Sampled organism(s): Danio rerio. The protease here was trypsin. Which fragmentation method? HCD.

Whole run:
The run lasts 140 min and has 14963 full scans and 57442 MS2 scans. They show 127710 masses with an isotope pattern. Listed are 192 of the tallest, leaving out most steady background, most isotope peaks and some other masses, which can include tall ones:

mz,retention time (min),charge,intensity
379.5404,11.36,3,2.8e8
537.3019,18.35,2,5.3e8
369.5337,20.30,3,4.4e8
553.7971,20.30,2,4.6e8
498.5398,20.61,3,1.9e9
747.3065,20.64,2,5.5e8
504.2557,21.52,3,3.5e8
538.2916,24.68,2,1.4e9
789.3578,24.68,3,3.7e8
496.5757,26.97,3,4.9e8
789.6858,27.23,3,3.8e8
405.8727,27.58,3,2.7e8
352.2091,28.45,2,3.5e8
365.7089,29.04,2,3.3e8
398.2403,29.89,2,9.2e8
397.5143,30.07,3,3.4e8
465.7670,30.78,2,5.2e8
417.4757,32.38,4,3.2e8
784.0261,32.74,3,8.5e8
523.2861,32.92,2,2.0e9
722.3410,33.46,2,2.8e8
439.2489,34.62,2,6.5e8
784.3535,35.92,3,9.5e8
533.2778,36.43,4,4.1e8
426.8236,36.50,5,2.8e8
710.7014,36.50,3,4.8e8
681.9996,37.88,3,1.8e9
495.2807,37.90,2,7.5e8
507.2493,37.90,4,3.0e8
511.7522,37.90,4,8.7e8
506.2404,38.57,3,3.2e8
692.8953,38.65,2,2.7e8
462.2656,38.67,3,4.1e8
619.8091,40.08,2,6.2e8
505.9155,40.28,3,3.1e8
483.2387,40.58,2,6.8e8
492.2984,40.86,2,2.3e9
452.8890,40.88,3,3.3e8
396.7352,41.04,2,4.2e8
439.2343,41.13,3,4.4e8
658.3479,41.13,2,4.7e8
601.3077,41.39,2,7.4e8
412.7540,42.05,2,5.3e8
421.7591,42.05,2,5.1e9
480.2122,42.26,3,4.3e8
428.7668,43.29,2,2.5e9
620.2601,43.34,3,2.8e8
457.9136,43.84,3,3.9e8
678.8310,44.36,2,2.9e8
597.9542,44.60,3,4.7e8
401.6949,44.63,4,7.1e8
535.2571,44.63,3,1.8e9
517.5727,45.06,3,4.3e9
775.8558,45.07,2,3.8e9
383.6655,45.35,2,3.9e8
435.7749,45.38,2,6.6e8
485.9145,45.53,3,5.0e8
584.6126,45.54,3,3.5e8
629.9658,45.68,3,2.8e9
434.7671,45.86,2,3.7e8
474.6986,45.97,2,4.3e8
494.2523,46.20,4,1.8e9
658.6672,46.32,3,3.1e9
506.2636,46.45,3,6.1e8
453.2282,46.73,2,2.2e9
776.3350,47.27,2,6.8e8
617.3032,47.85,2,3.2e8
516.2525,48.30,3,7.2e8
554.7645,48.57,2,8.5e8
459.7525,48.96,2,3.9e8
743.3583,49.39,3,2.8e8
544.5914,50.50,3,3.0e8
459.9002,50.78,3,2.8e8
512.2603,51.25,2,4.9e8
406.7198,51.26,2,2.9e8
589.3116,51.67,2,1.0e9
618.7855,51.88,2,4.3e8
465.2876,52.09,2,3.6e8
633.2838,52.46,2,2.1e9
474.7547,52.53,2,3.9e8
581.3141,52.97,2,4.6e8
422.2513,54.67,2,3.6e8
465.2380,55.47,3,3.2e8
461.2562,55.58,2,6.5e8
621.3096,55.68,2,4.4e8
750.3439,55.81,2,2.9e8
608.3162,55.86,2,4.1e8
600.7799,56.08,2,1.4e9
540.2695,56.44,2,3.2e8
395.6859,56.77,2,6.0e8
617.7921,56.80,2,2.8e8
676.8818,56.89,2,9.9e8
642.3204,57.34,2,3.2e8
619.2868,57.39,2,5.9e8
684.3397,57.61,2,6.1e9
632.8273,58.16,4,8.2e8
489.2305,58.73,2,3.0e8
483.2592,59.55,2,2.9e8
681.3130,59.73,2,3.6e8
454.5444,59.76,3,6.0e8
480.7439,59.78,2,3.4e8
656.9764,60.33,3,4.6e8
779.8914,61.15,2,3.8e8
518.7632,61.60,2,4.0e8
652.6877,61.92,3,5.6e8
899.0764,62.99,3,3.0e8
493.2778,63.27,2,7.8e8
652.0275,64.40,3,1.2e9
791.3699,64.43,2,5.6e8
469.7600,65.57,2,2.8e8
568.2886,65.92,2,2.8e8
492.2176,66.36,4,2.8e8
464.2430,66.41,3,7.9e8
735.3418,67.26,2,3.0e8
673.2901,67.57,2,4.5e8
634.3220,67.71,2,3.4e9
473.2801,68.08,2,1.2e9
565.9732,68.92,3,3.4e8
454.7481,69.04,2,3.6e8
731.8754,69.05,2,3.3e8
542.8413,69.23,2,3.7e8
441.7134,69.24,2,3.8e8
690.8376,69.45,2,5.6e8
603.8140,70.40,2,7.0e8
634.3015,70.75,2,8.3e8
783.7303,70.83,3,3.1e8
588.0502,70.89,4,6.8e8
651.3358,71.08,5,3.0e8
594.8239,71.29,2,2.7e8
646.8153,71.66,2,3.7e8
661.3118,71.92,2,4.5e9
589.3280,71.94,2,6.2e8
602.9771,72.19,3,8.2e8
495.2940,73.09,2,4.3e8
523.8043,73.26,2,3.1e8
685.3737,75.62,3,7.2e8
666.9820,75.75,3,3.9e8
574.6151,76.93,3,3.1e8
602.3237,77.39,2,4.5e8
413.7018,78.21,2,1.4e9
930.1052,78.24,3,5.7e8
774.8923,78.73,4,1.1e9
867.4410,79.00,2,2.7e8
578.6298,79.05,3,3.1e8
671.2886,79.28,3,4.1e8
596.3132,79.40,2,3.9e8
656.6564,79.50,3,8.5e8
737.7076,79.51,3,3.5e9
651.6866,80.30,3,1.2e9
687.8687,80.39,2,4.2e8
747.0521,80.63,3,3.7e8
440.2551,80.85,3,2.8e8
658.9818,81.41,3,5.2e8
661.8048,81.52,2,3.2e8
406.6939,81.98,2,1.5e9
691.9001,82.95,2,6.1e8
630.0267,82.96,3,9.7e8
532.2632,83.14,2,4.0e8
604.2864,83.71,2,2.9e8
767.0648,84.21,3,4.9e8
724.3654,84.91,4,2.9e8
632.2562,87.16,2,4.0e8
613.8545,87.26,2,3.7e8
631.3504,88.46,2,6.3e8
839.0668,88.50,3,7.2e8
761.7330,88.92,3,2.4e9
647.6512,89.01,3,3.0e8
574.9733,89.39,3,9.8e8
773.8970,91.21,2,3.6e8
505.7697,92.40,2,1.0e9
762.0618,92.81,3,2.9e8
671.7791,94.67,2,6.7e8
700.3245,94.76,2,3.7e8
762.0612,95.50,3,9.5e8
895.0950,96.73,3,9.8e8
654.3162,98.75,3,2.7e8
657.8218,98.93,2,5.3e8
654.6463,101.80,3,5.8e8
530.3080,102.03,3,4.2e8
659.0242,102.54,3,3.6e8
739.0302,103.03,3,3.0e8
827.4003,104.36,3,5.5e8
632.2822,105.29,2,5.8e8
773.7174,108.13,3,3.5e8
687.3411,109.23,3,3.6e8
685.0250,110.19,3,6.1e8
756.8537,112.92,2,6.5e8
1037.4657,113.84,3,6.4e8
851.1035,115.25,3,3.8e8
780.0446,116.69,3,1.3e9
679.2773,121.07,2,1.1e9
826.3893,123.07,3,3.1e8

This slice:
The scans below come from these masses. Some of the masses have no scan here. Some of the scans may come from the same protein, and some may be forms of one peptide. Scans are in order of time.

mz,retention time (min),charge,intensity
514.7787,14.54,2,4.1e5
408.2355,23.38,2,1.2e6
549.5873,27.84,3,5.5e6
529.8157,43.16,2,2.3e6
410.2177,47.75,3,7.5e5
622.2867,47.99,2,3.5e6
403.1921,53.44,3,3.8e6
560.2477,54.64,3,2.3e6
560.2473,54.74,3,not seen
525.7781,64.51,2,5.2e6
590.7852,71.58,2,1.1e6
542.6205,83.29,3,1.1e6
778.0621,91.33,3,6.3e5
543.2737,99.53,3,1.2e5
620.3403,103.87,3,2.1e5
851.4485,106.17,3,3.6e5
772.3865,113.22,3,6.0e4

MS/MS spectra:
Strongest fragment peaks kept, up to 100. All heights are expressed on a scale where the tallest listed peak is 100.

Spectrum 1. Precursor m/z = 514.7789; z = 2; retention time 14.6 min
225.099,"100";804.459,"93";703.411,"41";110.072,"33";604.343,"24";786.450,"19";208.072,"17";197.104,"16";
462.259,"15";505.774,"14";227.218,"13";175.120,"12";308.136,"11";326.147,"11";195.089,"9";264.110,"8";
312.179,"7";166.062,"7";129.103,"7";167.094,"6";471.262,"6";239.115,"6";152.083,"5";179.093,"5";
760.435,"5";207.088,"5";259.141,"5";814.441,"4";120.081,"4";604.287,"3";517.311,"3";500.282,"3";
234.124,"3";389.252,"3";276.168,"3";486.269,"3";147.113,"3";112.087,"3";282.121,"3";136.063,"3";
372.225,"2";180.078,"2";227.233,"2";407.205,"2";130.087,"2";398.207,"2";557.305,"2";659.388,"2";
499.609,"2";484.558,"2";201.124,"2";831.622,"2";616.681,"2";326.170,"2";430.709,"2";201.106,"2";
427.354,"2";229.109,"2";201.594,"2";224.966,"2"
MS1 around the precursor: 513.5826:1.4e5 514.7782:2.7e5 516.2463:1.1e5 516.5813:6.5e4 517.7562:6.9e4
Matched peaks:
175.120 y1 +R
276.168 y2 +T
389.252 y3 +I
517.311 y4 +Q
604.343 y5 +S
703.411 y6 +V
804.459 y7 +T
471.262 y8^2+ +H
225.099 b2 +SH
326.147 b3 +T
259.141 y2-NH3
372.225 y3-NH3
500.282 y4-NH3
786.450 y7-H2O
462.259 y8-H2O^2+
207.088 b2-H2O
308.136 b3-H2O
407.205 b4-H2O
197.104 a2
505.774 parent-H2O^2+
201.124 int(TV)
239.115 int(HT)
110.072 immonium H
112.087 immonium R-NH3
Best candidate: SHTVSQITR (confidence 99%)
From: NLR family member X1 (nlrx1, E7FDW7)

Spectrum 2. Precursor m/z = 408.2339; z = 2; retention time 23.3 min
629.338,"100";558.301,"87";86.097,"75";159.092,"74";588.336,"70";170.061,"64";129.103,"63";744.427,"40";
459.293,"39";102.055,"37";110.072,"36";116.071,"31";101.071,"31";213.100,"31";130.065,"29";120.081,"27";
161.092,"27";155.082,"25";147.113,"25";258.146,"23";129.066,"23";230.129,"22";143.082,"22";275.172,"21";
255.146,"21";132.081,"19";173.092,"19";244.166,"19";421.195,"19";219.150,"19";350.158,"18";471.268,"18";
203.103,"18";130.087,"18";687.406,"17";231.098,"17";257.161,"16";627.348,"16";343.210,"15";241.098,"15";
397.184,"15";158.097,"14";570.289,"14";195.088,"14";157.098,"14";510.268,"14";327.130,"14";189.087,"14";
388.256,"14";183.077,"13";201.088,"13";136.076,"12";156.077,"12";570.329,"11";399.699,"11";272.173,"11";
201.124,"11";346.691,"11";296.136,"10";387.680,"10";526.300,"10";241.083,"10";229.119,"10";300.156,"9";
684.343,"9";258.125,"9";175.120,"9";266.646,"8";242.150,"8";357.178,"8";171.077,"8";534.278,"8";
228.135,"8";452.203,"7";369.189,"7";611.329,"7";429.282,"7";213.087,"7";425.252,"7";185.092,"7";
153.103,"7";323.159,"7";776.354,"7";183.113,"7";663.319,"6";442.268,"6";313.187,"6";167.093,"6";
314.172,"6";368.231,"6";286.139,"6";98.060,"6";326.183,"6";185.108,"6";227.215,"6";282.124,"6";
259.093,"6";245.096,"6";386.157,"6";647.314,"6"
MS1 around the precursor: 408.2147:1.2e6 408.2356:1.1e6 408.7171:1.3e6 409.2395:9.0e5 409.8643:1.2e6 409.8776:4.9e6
Matched peaks:
147.113 y1 +K
275.172 y2 +Q
388.256 y3 +L
459.293 y4 +A
588.336 y5 +E
687.406 y6 +V
744.427 y7 +G
129.066 b2 +AG
228.135 b3 +V
357.178 b4 +E
129.103 y1-H2O
130.087 y1-NH3
257.161 y2-H2O
258.146 y2-NH3
442.268 y4-NH3
570.329 y5-H2O
101.071 a2
286.139 int(GVE)
300.156 int(VEA)
313.187 int(ALQ)
314.172 int(EAL)
86.097 immonium L/I
102.055 immonium E
Best candidate: AGVEALQK (confidence 98%)
From: 2-amino-3-ketobutyrate coenzyme A ligase, mitochondrial (gcat, Q6NWC4)

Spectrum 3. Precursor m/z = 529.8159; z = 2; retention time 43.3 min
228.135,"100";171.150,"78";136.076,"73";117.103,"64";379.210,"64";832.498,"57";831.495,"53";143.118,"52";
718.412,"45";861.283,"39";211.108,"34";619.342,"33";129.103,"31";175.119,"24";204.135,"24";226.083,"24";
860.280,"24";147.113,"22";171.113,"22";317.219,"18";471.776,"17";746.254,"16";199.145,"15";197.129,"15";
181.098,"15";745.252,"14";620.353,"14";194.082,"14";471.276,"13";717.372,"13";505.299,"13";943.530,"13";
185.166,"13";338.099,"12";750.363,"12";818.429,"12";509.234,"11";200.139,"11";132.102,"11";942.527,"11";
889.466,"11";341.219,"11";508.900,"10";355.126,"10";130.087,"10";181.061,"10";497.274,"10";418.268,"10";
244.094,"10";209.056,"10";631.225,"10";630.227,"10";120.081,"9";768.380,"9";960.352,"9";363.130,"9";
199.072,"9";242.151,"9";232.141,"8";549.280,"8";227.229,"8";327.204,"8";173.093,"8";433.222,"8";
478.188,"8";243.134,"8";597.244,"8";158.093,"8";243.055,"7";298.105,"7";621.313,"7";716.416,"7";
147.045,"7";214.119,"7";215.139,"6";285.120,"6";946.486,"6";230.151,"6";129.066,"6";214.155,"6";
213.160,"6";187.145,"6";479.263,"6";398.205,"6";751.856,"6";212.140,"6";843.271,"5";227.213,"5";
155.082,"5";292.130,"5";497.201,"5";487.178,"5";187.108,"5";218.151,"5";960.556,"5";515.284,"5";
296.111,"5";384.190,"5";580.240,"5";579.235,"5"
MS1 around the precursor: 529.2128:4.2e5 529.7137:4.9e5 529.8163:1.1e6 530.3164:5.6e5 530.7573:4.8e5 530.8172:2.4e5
Matched peaks:
147.113 y1 +K
204.135 y2 +G
317.219 y3 +L
418.268 y4 +T
505.299 y5 +S
619.342 y6 +N
718.412 y7 +V
831.495 y8 +I
228.135 b2 +VQ
341.219 b3 +I
129.103 y1-H2O
130.087 y1-NH3
187.108 y2-NH3
942.527 y9-NH3
471.276 y9-H2O^2+
211.108 b2-NH3
200.139 a2
327.204 int(IVN)
832.498 y8 M+1
943.530 y9-NH3 M+1
Best candidate: VQIVNSTLGK (confidence 99%)
From: 2-amino-3-ketobutyrate coenzyme A ligase, mitochondrial (gcat, Q6NWC4)

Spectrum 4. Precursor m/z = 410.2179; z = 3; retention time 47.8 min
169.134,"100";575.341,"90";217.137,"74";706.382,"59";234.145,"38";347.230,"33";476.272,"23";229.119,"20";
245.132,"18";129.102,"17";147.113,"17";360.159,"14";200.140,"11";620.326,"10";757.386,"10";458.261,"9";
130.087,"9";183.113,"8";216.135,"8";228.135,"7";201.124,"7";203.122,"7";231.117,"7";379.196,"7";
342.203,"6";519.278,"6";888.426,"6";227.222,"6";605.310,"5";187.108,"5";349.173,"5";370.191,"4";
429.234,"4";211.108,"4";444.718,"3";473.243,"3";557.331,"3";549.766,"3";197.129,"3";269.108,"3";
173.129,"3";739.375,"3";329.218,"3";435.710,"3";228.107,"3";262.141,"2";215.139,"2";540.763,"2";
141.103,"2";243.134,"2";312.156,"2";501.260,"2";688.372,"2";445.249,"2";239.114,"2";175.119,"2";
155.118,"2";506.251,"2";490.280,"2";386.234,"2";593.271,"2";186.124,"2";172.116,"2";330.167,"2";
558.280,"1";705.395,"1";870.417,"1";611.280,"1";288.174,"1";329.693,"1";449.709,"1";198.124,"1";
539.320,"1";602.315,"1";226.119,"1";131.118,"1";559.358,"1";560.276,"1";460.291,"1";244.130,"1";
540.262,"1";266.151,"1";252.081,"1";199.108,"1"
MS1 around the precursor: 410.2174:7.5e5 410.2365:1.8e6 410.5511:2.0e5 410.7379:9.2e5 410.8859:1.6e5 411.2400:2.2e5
Matched peaks:
147.113 y1 +K
262.141 y2 +D
349.173 y3 +S
519.278 y5 +GL
620.326 y6 +T
757.386 y7 +H
379.196 y7^2+
888.426 y8 +M
444.718 y8^2+
501.260 y9^2+ +L
558.280 y10^2+ +N
228.135 b2 +LN
129.102 y1-H2O
130.087 y1-NH3
244.130 y2-H2O
602.315 y6-H2O
739.375 y7-H2O
370.191 y7-H2O^2+
870.417 y8-H2O
435.710 y8-H2O^2+
549.766 y10-NH3^2+
211.108 b2-NH3
200.140 a2
Best candidate: LNLMHTGLSDK (confidence 99%)
From: NLR family member X1 (nlrx1, E7FDW7)

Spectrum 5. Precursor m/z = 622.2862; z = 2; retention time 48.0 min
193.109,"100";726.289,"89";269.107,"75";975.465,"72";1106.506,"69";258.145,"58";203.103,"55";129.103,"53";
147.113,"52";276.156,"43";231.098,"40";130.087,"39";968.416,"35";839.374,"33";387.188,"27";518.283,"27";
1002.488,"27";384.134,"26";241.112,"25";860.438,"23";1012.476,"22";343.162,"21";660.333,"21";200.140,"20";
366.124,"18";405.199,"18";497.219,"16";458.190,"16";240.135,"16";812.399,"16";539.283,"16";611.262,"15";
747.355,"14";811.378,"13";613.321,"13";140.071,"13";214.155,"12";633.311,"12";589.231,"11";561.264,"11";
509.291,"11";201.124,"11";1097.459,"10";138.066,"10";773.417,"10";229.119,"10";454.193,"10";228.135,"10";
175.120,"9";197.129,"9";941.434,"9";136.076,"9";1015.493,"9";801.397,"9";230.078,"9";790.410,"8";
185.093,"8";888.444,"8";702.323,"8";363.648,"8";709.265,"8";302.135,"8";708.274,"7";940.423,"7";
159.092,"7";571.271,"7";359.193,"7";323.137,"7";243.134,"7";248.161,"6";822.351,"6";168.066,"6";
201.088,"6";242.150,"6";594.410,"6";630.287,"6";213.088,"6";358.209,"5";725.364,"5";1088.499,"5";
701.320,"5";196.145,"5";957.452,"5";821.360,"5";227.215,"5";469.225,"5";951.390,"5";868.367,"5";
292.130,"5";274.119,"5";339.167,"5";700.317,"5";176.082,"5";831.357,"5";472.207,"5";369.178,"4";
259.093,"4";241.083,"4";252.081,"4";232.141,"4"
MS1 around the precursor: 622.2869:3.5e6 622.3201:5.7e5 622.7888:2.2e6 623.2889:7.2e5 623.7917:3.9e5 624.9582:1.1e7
Matched peaks:
147.113 y1 +K
276.156 y2 +E
405.199 y3 +E
518.283 y4 +L
633.311 y5 +D
747.355 y6 +N
860.438 y7 +L
975.465 y8 +D
1106.506 y9 +M
269.107 b2 +HM
384.134 b3 +D
497.219 b4 +L
611.262 b5 +N
726.289 b6 +D
363.648 b6^2+
839.374 b7 +L
968.416 b8 +E
1097.459 b9 +E
129.103 y1-H2O
130.087 y1-NH3
258.145 y2-H2O
387.188 y3-H2O
957.452 y8-H2O
1088.499 y9-H2O
366.124 b3-H2O
708.274 b6-H2O
709.265 b6-NH3
821.360 b7-H2O
822.351 b7-NH3
951.390 b8-NH3
241.112 a2
469.225 a4
811.378 a7
940.423 a8
200.140 int(LN-CO)
201.124 int(DL-CO)
228.135 int(LN)
229.119 int(DL)
230.078 int(ND)
231.098 int(EE-CO)
241.083 int(EE-H2O)
243.134 int(LE)
259.093 int(EE)
343.162 int(DLN)
458.190 int(DLND)
472.207 int(NDLE)
Best candidate: HMDLNDLEEK (confidence 99%)
From: 2-amino-3-ketobutyrate coenzyme A ligase, mitochondrial (gcat, Q6NWC4)

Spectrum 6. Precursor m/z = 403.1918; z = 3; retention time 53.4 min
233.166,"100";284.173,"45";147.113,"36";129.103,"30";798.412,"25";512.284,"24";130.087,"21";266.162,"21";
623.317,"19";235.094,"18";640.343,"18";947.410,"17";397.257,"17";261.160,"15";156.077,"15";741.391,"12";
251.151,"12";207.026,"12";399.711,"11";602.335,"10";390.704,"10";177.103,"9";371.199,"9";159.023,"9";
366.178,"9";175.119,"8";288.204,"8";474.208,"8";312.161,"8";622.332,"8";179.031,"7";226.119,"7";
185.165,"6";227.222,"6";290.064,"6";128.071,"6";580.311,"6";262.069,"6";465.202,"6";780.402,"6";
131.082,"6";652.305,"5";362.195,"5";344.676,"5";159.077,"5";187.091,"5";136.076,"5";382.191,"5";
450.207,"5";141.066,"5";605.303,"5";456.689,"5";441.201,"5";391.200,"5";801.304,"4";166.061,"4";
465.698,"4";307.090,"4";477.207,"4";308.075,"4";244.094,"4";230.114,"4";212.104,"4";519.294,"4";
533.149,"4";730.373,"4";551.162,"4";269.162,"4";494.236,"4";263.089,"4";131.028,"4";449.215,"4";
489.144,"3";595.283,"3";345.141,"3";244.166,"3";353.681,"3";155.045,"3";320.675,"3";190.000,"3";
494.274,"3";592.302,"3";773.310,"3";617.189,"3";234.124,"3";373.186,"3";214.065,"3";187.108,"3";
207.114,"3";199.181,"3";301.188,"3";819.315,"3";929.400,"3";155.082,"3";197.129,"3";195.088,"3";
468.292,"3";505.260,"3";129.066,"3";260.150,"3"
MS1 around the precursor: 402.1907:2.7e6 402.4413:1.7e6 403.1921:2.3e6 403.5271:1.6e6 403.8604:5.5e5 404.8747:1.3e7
Matched peaks:
147.113 y1 +K
284.173 y2 +H
397.257 y3 +I
512.284 y4 +D
640.343 y5 +Q
320.675 y5^2+
741.391 y6 +T
371.199 y6^2+
798.412 y7 +G
399.711 y7^2+
947.410 y8 +C[+45.9877]
474.208 y8^2+
261.160 b2 +FI
129.103 y1-H2O
130.087 y1-NH3
266.162 y2-H2O
494.274 y4-H2O
622.332 y5-H2O
623.317 y5-NH3
312.161 y5-NH3^2+
362.195 y6-H2O^2+
780.402 y7-H2O
390.704 y7-H2O^2+
391.200 y7-NH3^2+
929.400 y8-H2O
465.202 y8-H2O^2+
465.698 y8-NH3^2+
233.166 a2
131.082 int(GT-CO)
141.066 int(GT-H2O)
159.077 int(GT)
179.031 int(C[+45.9877]G-CO)
207.026 int(C[+45.9877]G)
212.104 int(TQ-H2O)
230.114 int(TQ)
235.094 int(IC[+45.9877]-CO)
244.094 int(QD)
251.151 int(IH)
263.089 int(IC[+45.9877])
290.064 int(C[+45.9877]GT-H2O)
308.075 int(C[+45.9877]GT)
345.141 int(TQD)
366.178 int(DIH)
494.236 int(QDIH)
Best candidate: FIC[+45.9877]GTQDIHK (confidence 90%)
From: 2-amino-3-ketobutyrate coenzyme A ligase, mitochondrial (gcat, Q6NWC4)

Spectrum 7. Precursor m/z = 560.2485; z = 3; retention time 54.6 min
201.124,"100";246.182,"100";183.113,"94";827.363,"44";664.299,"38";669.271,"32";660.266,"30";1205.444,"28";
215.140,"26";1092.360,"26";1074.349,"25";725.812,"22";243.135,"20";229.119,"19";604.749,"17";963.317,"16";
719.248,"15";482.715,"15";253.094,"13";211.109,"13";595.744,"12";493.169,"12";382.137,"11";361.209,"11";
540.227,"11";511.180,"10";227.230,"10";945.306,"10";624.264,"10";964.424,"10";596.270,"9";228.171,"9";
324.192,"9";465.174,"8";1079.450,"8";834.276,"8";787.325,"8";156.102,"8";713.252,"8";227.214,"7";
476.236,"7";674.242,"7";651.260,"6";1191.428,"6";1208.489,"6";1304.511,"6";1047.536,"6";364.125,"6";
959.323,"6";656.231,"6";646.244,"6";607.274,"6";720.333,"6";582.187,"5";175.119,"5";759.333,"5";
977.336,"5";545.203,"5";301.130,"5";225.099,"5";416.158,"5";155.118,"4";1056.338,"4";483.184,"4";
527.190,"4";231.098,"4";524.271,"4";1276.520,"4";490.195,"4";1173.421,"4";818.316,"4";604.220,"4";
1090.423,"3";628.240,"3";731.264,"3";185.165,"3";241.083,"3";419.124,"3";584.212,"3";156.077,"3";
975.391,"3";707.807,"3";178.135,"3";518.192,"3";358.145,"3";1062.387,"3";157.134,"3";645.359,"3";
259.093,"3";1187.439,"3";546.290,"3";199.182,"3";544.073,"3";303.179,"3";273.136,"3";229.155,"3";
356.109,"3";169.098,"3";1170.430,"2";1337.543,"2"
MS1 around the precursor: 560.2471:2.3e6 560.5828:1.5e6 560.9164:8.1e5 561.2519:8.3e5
Matched peaks:
246.182 y2 +VK
361.209 y3 +D
476.236 y4 +D
607.274 y5 +M
664.299 y6 +G
827.363 y7 +Y
964.424 y8 +H
482.715 y8^2+
1079.450 y9 +D
540.227 y9^2+
1208.489 y10 +E
604.749 y10^2+
1337.543 y11 +E
669.271 y11^2+
725.812 y12^2+ +L
229.119 b2 +EV
228.171 y2-H2O
229.155 y2-NH3
595.744 y10-H2O^2+
660.266 y11-H2O^2+
211.109 b2-H2O
324.192 b3-H2O
201.124 a2
215.140 int(LE-CO)
225.099 int(DH-CO)
231.098 int(EE-CO)
241.083 int(EE-H2O)
243.135 int(LE)
253.094 int(DH)
259.093 int(EE)
273.136 int(HY-CO)
301.130 int(HY)
364.125 int(EDH-H2O)
382.137 int(EDH)
416.158 int(DHY)
419.124 int(GMDD)
511.180 int(EEDH)
545.203 int(EDHY)
Best candidate: EVLEEDHYGMDDVK (confidence 99%)
From: Lon protease homolog, mitochondrial (lonp1, A0A0R4IH79)

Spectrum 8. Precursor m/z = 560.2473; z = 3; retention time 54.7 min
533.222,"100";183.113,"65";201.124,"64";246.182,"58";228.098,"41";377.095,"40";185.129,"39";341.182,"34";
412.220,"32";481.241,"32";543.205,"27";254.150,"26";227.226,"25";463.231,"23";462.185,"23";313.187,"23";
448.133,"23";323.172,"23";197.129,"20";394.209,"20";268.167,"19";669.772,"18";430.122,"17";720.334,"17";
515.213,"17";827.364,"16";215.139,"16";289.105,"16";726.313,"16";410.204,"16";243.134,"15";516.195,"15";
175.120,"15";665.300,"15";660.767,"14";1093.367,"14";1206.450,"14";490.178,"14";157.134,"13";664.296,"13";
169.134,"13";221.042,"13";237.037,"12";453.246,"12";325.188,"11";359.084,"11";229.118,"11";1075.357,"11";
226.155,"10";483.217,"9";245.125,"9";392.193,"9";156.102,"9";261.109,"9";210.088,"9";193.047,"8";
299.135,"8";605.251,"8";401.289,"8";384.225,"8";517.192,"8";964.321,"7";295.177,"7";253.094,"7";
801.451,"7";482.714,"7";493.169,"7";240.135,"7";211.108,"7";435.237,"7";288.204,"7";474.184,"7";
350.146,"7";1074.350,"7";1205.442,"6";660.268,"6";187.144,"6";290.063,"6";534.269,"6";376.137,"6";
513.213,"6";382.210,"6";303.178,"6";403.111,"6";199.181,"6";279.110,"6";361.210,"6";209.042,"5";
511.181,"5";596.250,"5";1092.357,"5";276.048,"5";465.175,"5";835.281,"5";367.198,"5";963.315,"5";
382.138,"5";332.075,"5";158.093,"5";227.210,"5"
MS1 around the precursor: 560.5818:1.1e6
The same precursor as scan 7 and at about the same time. Shared peaks include that scan's b2, y2, y3, y6, y7 and y8^2+.
Matched peaks:
246.182 y2 +VK
361.210 y3 +D
664.296 y6 +GMD
827.364 y7 +Y
482.714 y8^2+ +H
229.118 b2 +EV
660.268 y11-H2O^2+
211.108 b2-H2O
201.124 a2
Best candidate: EVLEEDHYGMDDVK (confidence 90%)
From: Lon protease homolog, mitochondrial (lonp1, A0A0R4IH79)

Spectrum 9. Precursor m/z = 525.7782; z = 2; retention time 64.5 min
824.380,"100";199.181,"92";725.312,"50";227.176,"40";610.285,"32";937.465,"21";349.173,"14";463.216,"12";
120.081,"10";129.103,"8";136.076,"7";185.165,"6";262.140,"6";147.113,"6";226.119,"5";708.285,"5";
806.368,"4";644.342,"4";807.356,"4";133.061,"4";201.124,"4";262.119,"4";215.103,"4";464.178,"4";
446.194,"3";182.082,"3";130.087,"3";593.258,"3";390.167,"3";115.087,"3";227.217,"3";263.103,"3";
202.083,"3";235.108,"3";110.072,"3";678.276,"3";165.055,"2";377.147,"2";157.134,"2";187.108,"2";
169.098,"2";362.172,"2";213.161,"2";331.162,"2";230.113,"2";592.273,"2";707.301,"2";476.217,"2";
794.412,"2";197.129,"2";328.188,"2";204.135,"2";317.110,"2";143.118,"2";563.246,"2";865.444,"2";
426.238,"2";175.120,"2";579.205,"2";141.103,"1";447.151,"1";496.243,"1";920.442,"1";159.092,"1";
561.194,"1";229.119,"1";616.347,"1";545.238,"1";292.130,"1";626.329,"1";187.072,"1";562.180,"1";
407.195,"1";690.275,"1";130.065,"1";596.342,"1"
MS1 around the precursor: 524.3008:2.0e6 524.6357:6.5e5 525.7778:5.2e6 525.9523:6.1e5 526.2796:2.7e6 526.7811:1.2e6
Matched peaks:
147.113 y1 +K
262.140 y2 +D
349.173 y3 +S
463.216 y4 +N
610.285 y5 +F
725.312 y6 +D
824.380 y7 +V
937.465 y8 +L
227.176 b2 +LL
129.103 y1-H2O
130.087 y1-NH3
331.162 y3-H2O
446.194 y4-NH3
592.273 y5-H2O
593.258 y5-NH3
707.301 y6-H2O
708.285 y6-NH3
806.368 y7-H2O
807.356 y7-NH3
920.442 y8-NH3
199.181 a2
185.165 int(LV-CO)
187.108 int(VD-CO)
202.083 int(NS)
213.161 int(LV)
215.103 int(VD)
235.108 int(DF-CO)
262.119 int(FN)
263.103 int(DF)
317.110 int(NSD)
328.188 int(LVD)
362.172 int(VDF)
377.147 int(DFN)
464.178 int(DFNS)
476.217 int(VDFN)
120.081 immonium F
Best candidate: LLVDFNSDK (confidence 99%)
From: Protein-glutamine gamma-glutamyltransferase 2 (tgm2b, Q1ECX3)

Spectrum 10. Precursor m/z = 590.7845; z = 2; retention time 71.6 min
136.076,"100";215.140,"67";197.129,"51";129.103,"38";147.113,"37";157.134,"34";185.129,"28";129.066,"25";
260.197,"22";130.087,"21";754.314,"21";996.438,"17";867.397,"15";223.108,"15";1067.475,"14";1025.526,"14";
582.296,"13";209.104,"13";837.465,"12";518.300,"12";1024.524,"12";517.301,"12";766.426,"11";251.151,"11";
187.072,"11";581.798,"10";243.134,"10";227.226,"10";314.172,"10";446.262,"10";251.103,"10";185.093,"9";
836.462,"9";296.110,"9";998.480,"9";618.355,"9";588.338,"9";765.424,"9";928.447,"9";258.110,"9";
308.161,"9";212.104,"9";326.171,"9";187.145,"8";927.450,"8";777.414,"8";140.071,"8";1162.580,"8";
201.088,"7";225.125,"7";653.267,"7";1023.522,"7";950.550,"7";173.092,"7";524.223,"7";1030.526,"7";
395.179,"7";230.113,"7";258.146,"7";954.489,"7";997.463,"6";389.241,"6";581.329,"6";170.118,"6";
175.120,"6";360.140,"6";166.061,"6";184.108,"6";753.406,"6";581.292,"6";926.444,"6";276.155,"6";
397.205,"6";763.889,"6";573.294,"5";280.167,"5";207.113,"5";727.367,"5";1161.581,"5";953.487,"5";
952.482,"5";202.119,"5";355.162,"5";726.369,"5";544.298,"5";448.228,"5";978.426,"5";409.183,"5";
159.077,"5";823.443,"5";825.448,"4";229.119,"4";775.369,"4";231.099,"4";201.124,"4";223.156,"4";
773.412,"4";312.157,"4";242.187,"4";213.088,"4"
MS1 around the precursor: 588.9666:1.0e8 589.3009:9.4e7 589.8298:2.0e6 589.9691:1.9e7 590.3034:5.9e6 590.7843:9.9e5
Matched peaks:
147.113 y1 +K
296.110 y2 +C[+45.9877]
395.179 y3 +V
524.223 y4 +E
653.267 y5 +E
754.314 y6 +T
867.397 y7 +L
996.438 y8 +E
1067.475 y9 +A
185.129 b2 +LA
314.172 b3 +E
129.103 y1-H2O
130.087 y1-NH3
978.426 y8-H2O
157.134 a2
360.140 int(TEE)
Best candidate: LAELTEEVC[+45.9877]K (confidence 90%)
From: Nucleoporin NUP42 (si:dkey-24l11.2, A0A2R8Q6F6)

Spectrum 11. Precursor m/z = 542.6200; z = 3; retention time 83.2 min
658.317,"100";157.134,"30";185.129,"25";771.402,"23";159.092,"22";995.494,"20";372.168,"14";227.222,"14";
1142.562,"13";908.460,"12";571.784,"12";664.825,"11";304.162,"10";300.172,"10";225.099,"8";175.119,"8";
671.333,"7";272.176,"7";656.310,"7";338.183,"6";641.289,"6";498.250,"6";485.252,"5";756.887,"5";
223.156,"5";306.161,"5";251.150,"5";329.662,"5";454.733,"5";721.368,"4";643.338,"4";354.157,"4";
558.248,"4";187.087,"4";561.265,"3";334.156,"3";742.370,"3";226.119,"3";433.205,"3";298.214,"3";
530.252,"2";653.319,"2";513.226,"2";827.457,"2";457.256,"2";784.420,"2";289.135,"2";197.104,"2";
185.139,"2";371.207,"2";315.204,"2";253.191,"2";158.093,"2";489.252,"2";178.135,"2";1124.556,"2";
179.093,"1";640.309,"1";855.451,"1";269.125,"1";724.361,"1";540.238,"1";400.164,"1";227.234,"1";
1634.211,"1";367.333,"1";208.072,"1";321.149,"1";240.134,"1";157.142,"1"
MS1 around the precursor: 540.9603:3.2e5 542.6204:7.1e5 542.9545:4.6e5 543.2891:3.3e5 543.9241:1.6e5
Matched peaks:
175.119 y1 +R
304.162 y2 +E
433.205 y3 +E
561.265 y4 +Q
658.317 y5 +P
329.662 y5^2+
771.402 y6 +I
908.460 y7 +H
454.733 y7^2+
995.494 y8 +S
498.250 y8^2+
1142.562 y9 +F
571.784 y9^2+
664.825 y10^2+ +W
721.368 y11^2+ +L
756.887 y12^2+ +A
185.129 b2 +LA
298.214 b3 +L
855.451 b7
158.093 y1-NH3
640.309 y5-H2O
641.289 y5-NH3
321.149 y5-NH3^2+
1124.556 y9-H2O
656.310 y10-NH3^2+
157.134 a2
827.457 a7
197.104 int(SH-CO)
223.156 int(HI-CO)
225.099 int(SH)
226.119 int(PQ)
251.150 int(HI)
272.176 int(LW-CO)
300.172 int(LW)
306.161 int(WF-CO)
334.156 int(WF)
338.183 int(SHI)
354.157 int(FSH-H2O)
371.207 int(ALW)
372.168 int(FSH)
485.252 int(FSHI)
558.248 int(WFSH)
159.092 immonium W
Best candidate: LALWFSHIPQEER (confidence 99%)
From: NLR family member X1 (nlrx1, E7FDW7)

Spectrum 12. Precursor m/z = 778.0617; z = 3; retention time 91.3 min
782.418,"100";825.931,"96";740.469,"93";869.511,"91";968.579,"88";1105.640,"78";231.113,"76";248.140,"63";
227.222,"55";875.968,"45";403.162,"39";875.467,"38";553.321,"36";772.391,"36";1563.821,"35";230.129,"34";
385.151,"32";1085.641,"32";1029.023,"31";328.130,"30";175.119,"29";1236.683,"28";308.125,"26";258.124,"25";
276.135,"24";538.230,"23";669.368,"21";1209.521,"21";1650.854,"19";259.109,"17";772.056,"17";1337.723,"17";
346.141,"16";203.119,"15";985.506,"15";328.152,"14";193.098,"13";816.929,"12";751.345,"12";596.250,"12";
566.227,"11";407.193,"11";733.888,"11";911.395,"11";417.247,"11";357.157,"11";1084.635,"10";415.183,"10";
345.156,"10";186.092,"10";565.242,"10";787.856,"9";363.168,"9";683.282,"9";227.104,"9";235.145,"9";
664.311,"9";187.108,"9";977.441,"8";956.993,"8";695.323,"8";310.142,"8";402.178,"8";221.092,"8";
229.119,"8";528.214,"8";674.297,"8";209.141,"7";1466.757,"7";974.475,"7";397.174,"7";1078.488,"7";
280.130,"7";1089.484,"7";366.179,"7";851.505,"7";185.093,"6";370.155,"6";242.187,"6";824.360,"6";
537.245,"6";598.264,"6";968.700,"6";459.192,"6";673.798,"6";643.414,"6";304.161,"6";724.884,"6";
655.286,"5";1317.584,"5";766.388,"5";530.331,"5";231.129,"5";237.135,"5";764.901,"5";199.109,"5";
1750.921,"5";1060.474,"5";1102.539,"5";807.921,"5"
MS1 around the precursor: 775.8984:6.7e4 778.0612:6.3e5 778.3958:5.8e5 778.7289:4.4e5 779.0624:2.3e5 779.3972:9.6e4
Matched peaks:
175.119 y1 +R
304.161 y2 +E
417.247 y3 +L
530.331 y4 +I
643.414 y5 +L
740.469 y6 +P
869.511 y7 +E
968.579 y8 +V
1105.640 y9 +H
553.321 y9^2+
1236.683 y10 +M
1337.723 y11 +T
669.368 y11^2+
1466.757 y12 +E
733.888 y12^2+
1563.821 y13 +P
782.418 y13^2+
1650.854 y14 +S
825.931 y14^2+
875.467 y15^2+ +V
956.993 y16^2+ +Y
985.506 y17^2+ +G
1029.023 y18^2+ +S
276.135 b2 +QF
363.168 b3 +S
851.505 y7-H2O
724.884 y12-H2O^2+
816.929 y14-H2O^2+
258.124 b2-H2O
259.109 b2-NH3
345.156 b3-H2O
346.141 b3-NH3
402.178 b4-H2O
403.162 b4-NH3
565.242 b5-H2O
566.227 b5-NH3
664.311 b6-H2O
751.345 b7-H2O
977.441 b9-H2O
1078.488 b10-H2O
1209.521 b11-H2O
673.798 b12-H2O^2+
787.856 b14-H2O^2+
248.140 a2
772.056 parent-H2O^3+
772.391 parent-NH3^3+
185.093 int(SP)
187.108 int(VS)
193.098 int(GY-CO)
199.109 int(PE-CO)
209.141 int(HV-CO)
221.092 int(GY)
227.104 int(PE)
229.119 int(VE)
237.135 int(HV)
308.125 int(SGY)
310.142 int(PET-H2O)
328.152 int(PET)
366.179 int(HVE)
370.155 int(TMH)
407.193 int(SGYV)
415.183 int(SPET)
459.192 int(PETM)
596.250 int(PETMH)
695.323 int(PETMHV)
674.297 b12-H2O^2+ M+1
875.968 y15^2+ M+1
Best candidate: QFSGYVSPETMHVEPLILER (confidence 99%)
From: NLR family member X1 (nlrx1, E7FDW7)

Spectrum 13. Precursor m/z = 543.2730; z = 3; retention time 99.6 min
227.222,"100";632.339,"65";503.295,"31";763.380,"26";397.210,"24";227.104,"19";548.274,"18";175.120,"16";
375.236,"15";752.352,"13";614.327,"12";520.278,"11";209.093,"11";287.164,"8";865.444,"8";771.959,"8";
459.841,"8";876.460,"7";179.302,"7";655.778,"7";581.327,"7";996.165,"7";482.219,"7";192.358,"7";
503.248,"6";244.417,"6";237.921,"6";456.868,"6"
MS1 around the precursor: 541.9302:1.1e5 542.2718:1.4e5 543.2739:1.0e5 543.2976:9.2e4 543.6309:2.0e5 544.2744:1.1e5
Matched peaks:
175.120 y1 +R
375.236 y3 +TV
503.295 y4 +Q
632.339 y5 +E
763.380 y6 +M
876.460 y7 +L
227.104 b2 +EP
752.352 b7
614.327 y5-H2O
209.093 b2-H2O
548.274 b5-H2O
397.210 int(PLAD)
Best candidate: EPEPLADLMEQTVR (confidence 99%)
From: Lon protease homolog, mitochondrial (lonp1, A0A0R4IH79)

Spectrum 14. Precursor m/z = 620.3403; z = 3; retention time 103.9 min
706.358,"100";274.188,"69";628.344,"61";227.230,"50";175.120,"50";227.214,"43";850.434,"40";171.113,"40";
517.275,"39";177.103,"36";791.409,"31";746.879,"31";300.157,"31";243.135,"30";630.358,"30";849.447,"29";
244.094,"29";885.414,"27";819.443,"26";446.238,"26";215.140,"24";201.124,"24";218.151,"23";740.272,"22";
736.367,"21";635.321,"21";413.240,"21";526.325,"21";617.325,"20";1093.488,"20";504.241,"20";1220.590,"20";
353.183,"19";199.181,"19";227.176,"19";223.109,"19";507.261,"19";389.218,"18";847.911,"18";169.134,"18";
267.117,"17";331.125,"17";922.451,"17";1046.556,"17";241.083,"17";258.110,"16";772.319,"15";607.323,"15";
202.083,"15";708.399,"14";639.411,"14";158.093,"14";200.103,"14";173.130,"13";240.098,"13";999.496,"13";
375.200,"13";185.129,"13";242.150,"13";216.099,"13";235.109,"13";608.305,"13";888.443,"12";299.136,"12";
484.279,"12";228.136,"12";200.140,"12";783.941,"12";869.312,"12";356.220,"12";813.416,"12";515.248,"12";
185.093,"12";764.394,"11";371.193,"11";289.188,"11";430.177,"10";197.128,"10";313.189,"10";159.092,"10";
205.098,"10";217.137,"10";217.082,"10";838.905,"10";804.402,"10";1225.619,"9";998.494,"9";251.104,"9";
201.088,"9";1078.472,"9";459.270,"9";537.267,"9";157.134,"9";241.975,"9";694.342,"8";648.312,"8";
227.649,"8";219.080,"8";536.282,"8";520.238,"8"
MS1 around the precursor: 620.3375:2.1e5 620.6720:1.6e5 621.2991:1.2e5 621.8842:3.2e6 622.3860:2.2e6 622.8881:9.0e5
Matched peaks:
218.151 y2 +AK
289.188 y3 +A
507.261 y5 +SM
635.321 y6 +Q
706.358 y7 +A
819.443 y8 +I
1220.590 y12
171.113 b2 +AV
300.157 b3 +E
413.240 b4 +L
526.325 b5 +L
639.411 b6 +L
200.140 y2-H2O
201.124 y2-NH3
Best candidate: AVELLLASNEIAQSMAAK (confidence 99%)
From: 2-amino-3-ketobutyrate coenzyme A ligase, mitochondrial (gcat, Q6NWC4)

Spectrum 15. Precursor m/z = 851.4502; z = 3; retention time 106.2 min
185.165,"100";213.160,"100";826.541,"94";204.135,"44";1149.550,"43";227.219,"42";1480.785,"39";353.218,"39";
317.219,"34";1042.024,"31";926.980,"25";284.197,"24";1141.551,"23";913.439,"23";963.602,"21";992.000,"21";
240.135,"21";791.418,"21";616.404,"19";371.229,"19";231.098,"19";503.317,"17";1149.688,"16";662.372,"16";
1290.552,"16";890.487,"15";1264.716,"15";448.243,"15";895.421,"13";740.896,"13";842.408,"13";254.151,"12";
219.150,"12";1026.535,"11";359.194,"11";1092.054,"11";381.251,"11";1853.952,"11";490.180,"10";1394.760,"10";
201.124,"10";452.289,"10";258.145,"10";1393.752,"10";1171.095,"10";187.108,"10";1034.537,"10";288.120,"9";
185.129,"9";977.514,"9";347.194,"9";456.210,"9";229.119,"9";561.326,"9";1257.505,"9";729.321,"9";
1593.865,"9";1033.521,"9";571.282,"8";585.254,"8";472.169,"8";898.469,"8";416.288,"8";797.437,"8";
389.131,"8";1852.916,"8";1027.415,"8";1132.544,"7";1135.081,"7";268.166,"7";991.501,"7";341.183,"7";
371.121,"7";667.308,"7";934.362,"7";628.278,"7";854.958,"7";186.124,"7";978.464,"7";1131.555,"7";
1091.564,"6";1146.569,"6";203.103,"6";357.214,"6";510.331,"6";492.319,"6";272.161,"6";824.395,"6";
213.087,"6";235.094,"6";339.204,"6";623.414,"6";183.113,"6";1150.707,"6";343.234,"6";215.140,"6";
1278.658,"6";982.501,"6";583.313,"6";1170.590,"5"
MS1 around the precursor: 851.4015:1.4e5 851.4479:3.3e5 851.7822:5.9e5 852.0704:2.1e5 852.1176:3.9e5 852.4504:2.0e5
Matched peaks:
204.135 y2 +GK
317.219 y3 +I
416.288 y4 +V
503.317 y5 +S
616.404 y6 +L
826.541 y8 +PI
963.602 y9 +H
1149.688 y10 +W
1264.716 y11 +D
1393.752 y12 +E
1480.785 y13 +S
740.896 y13^2+
1593.865 y14 +I
797.437 y14^2+
854.958 y15^2+ +D
898.469 y16^2+ +S
926.980 y17^2+ +G
991.501 y18^2+ +E
1042.024 y19^2+ +T
1091.564 y20^2+ +V
1135.081 y21^2+ +S
1170.590 y22^2+ +A
213.160 b2 +VL
284.197 b3 +A
371.229 b4 +S
186.124 y2-H2O
187.108 y2-NH3
982.501 y18-H2O^2+
353.218 b4-H2O
452.289 b5-H2O
185.165 a2
343.234 a4
183.113 int(VT-H2O)
185.129 int(LA)
201.124 int(VT)
203.103 int(TE-CO)
213.087 int(TE-H2O)
229.119 int(DI)
231.098 int(TE)
240.135 int(ASV-H2O)
254.151 int(LAS-H2O)
258.145 int(ASV)
272.161 int(LAS)
288.120 int(TEG)
357.214 int(SVIG)
359.194 int(ASVT)
389.131 int(EGSD)
510.331 int(PILSV)
623.414 int(PILSVI)
1171.095 y22^2+ M+1
1394.760 y12 M+1
Best candidate: VLASVTEGSDISEDWHPILSVIGK (confidence 99%)
From: NLR family member X1 (nlrx1, E7FDW7)

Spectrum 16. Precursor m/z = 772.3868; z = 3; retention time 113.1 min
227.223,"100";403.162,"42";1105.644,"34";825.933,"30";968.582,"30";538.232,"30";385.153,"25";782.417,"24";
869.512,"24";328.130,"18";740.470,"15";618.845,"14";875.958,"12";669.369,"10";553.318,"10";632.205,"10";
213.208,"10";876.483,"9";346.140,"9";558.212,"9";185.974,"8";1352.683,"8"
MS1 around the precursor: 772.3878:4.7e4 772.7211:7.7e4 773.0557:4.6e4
Against scan 12, this peptide measures about 17.02 Da lighter. Recurring here: scan 12's y6, y7, y8, y9, y11^2+, y13^2+ and y14^2+. Moved by the same mass: that scan's b3 to 346.140.
Matched peaks:
740.470 y6
869.512 y7 +E
968.582 y8 +V
1105.644 y9 +H
618.845 y10^2+ +M
669.369 y11^2+ +T
782.417 y13^2+ +PE
825.933 y14^2+ +S
346.140 b3 +(pyro)-QFS
403.162 b4 +G
328.130 b3-H2O
385.153 b4-H2O
Best candidate: (pyro)-QFSGYVSPETMHVEPLILER (confidence 99%)
From: NLR family member X1 (nlrx1, E7FDW7)

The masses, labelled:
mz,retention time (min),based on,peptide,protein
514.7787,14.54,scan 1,SHTVSQITR,nlrx1
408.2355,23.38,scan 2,AGVEALQK,gcat
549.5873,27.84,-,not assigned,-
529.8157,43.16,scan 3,VQIVNSTLGK,gcat
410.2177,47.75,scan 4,LNLMHTGLSDK,nlrx1
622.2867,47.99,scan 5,HMDLNDLEEK,gcat
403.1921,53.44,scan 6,FIC[+45.9877]GTQDIHK,gcat
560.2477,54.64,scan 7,EVLEEDHYGMDDVK,lonp1
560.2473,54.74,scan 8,EVLEEDHYGMDDVK,lonp1
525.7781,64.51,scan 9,LLVDFNSDK,tgm2b
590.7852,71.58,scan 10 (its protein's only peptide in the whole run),LAELTEEVC[+45.9877]K,si:dkey-24l11.2 (rests on one peptide)
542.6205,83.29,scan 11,LALWFSHIPQEER,nlrx1
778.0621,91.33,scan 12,QFSGYVSPETMHVEPLILER,nlrx1
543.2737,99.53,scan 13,EPEPLADLMEQTVR,lonp1
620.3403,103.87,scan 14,AVELLLASNEIAQSMAAK,gcat
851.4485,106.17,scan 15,VLASVTEGSDISEDWHPILSVIGK,nlrx1
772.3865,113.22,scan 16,(pyro)-QFSGYVSPETMHVEPLILER,nlrx1

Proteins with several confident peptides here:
- Scans 1, 4, 11, 12, 15 and 16: 5 peptides of NLR family member X1 (nlrx1, E7FDW7). These scans cover residues 105-137, 667-675, 833-843 and 920-943 of its 1005 residues.
- Scans 2, 3, 5, 6 and 14: 5 peptides of 2-amino-3-ketobutyrate coenzyme A ligase, mitochondrial (gcat, Q6NWC4). These scans cover residues 126-133, 143-152, 217-226, 295-304 and 348-365 of its 458 residues.
- Scans 7, 8 and 13: 2 peptides of Lon protease homolog, mitochondrial (lonp1, A0A0R4IH79). These scans cover residues 257-270 and 499-512 of its 966 residues.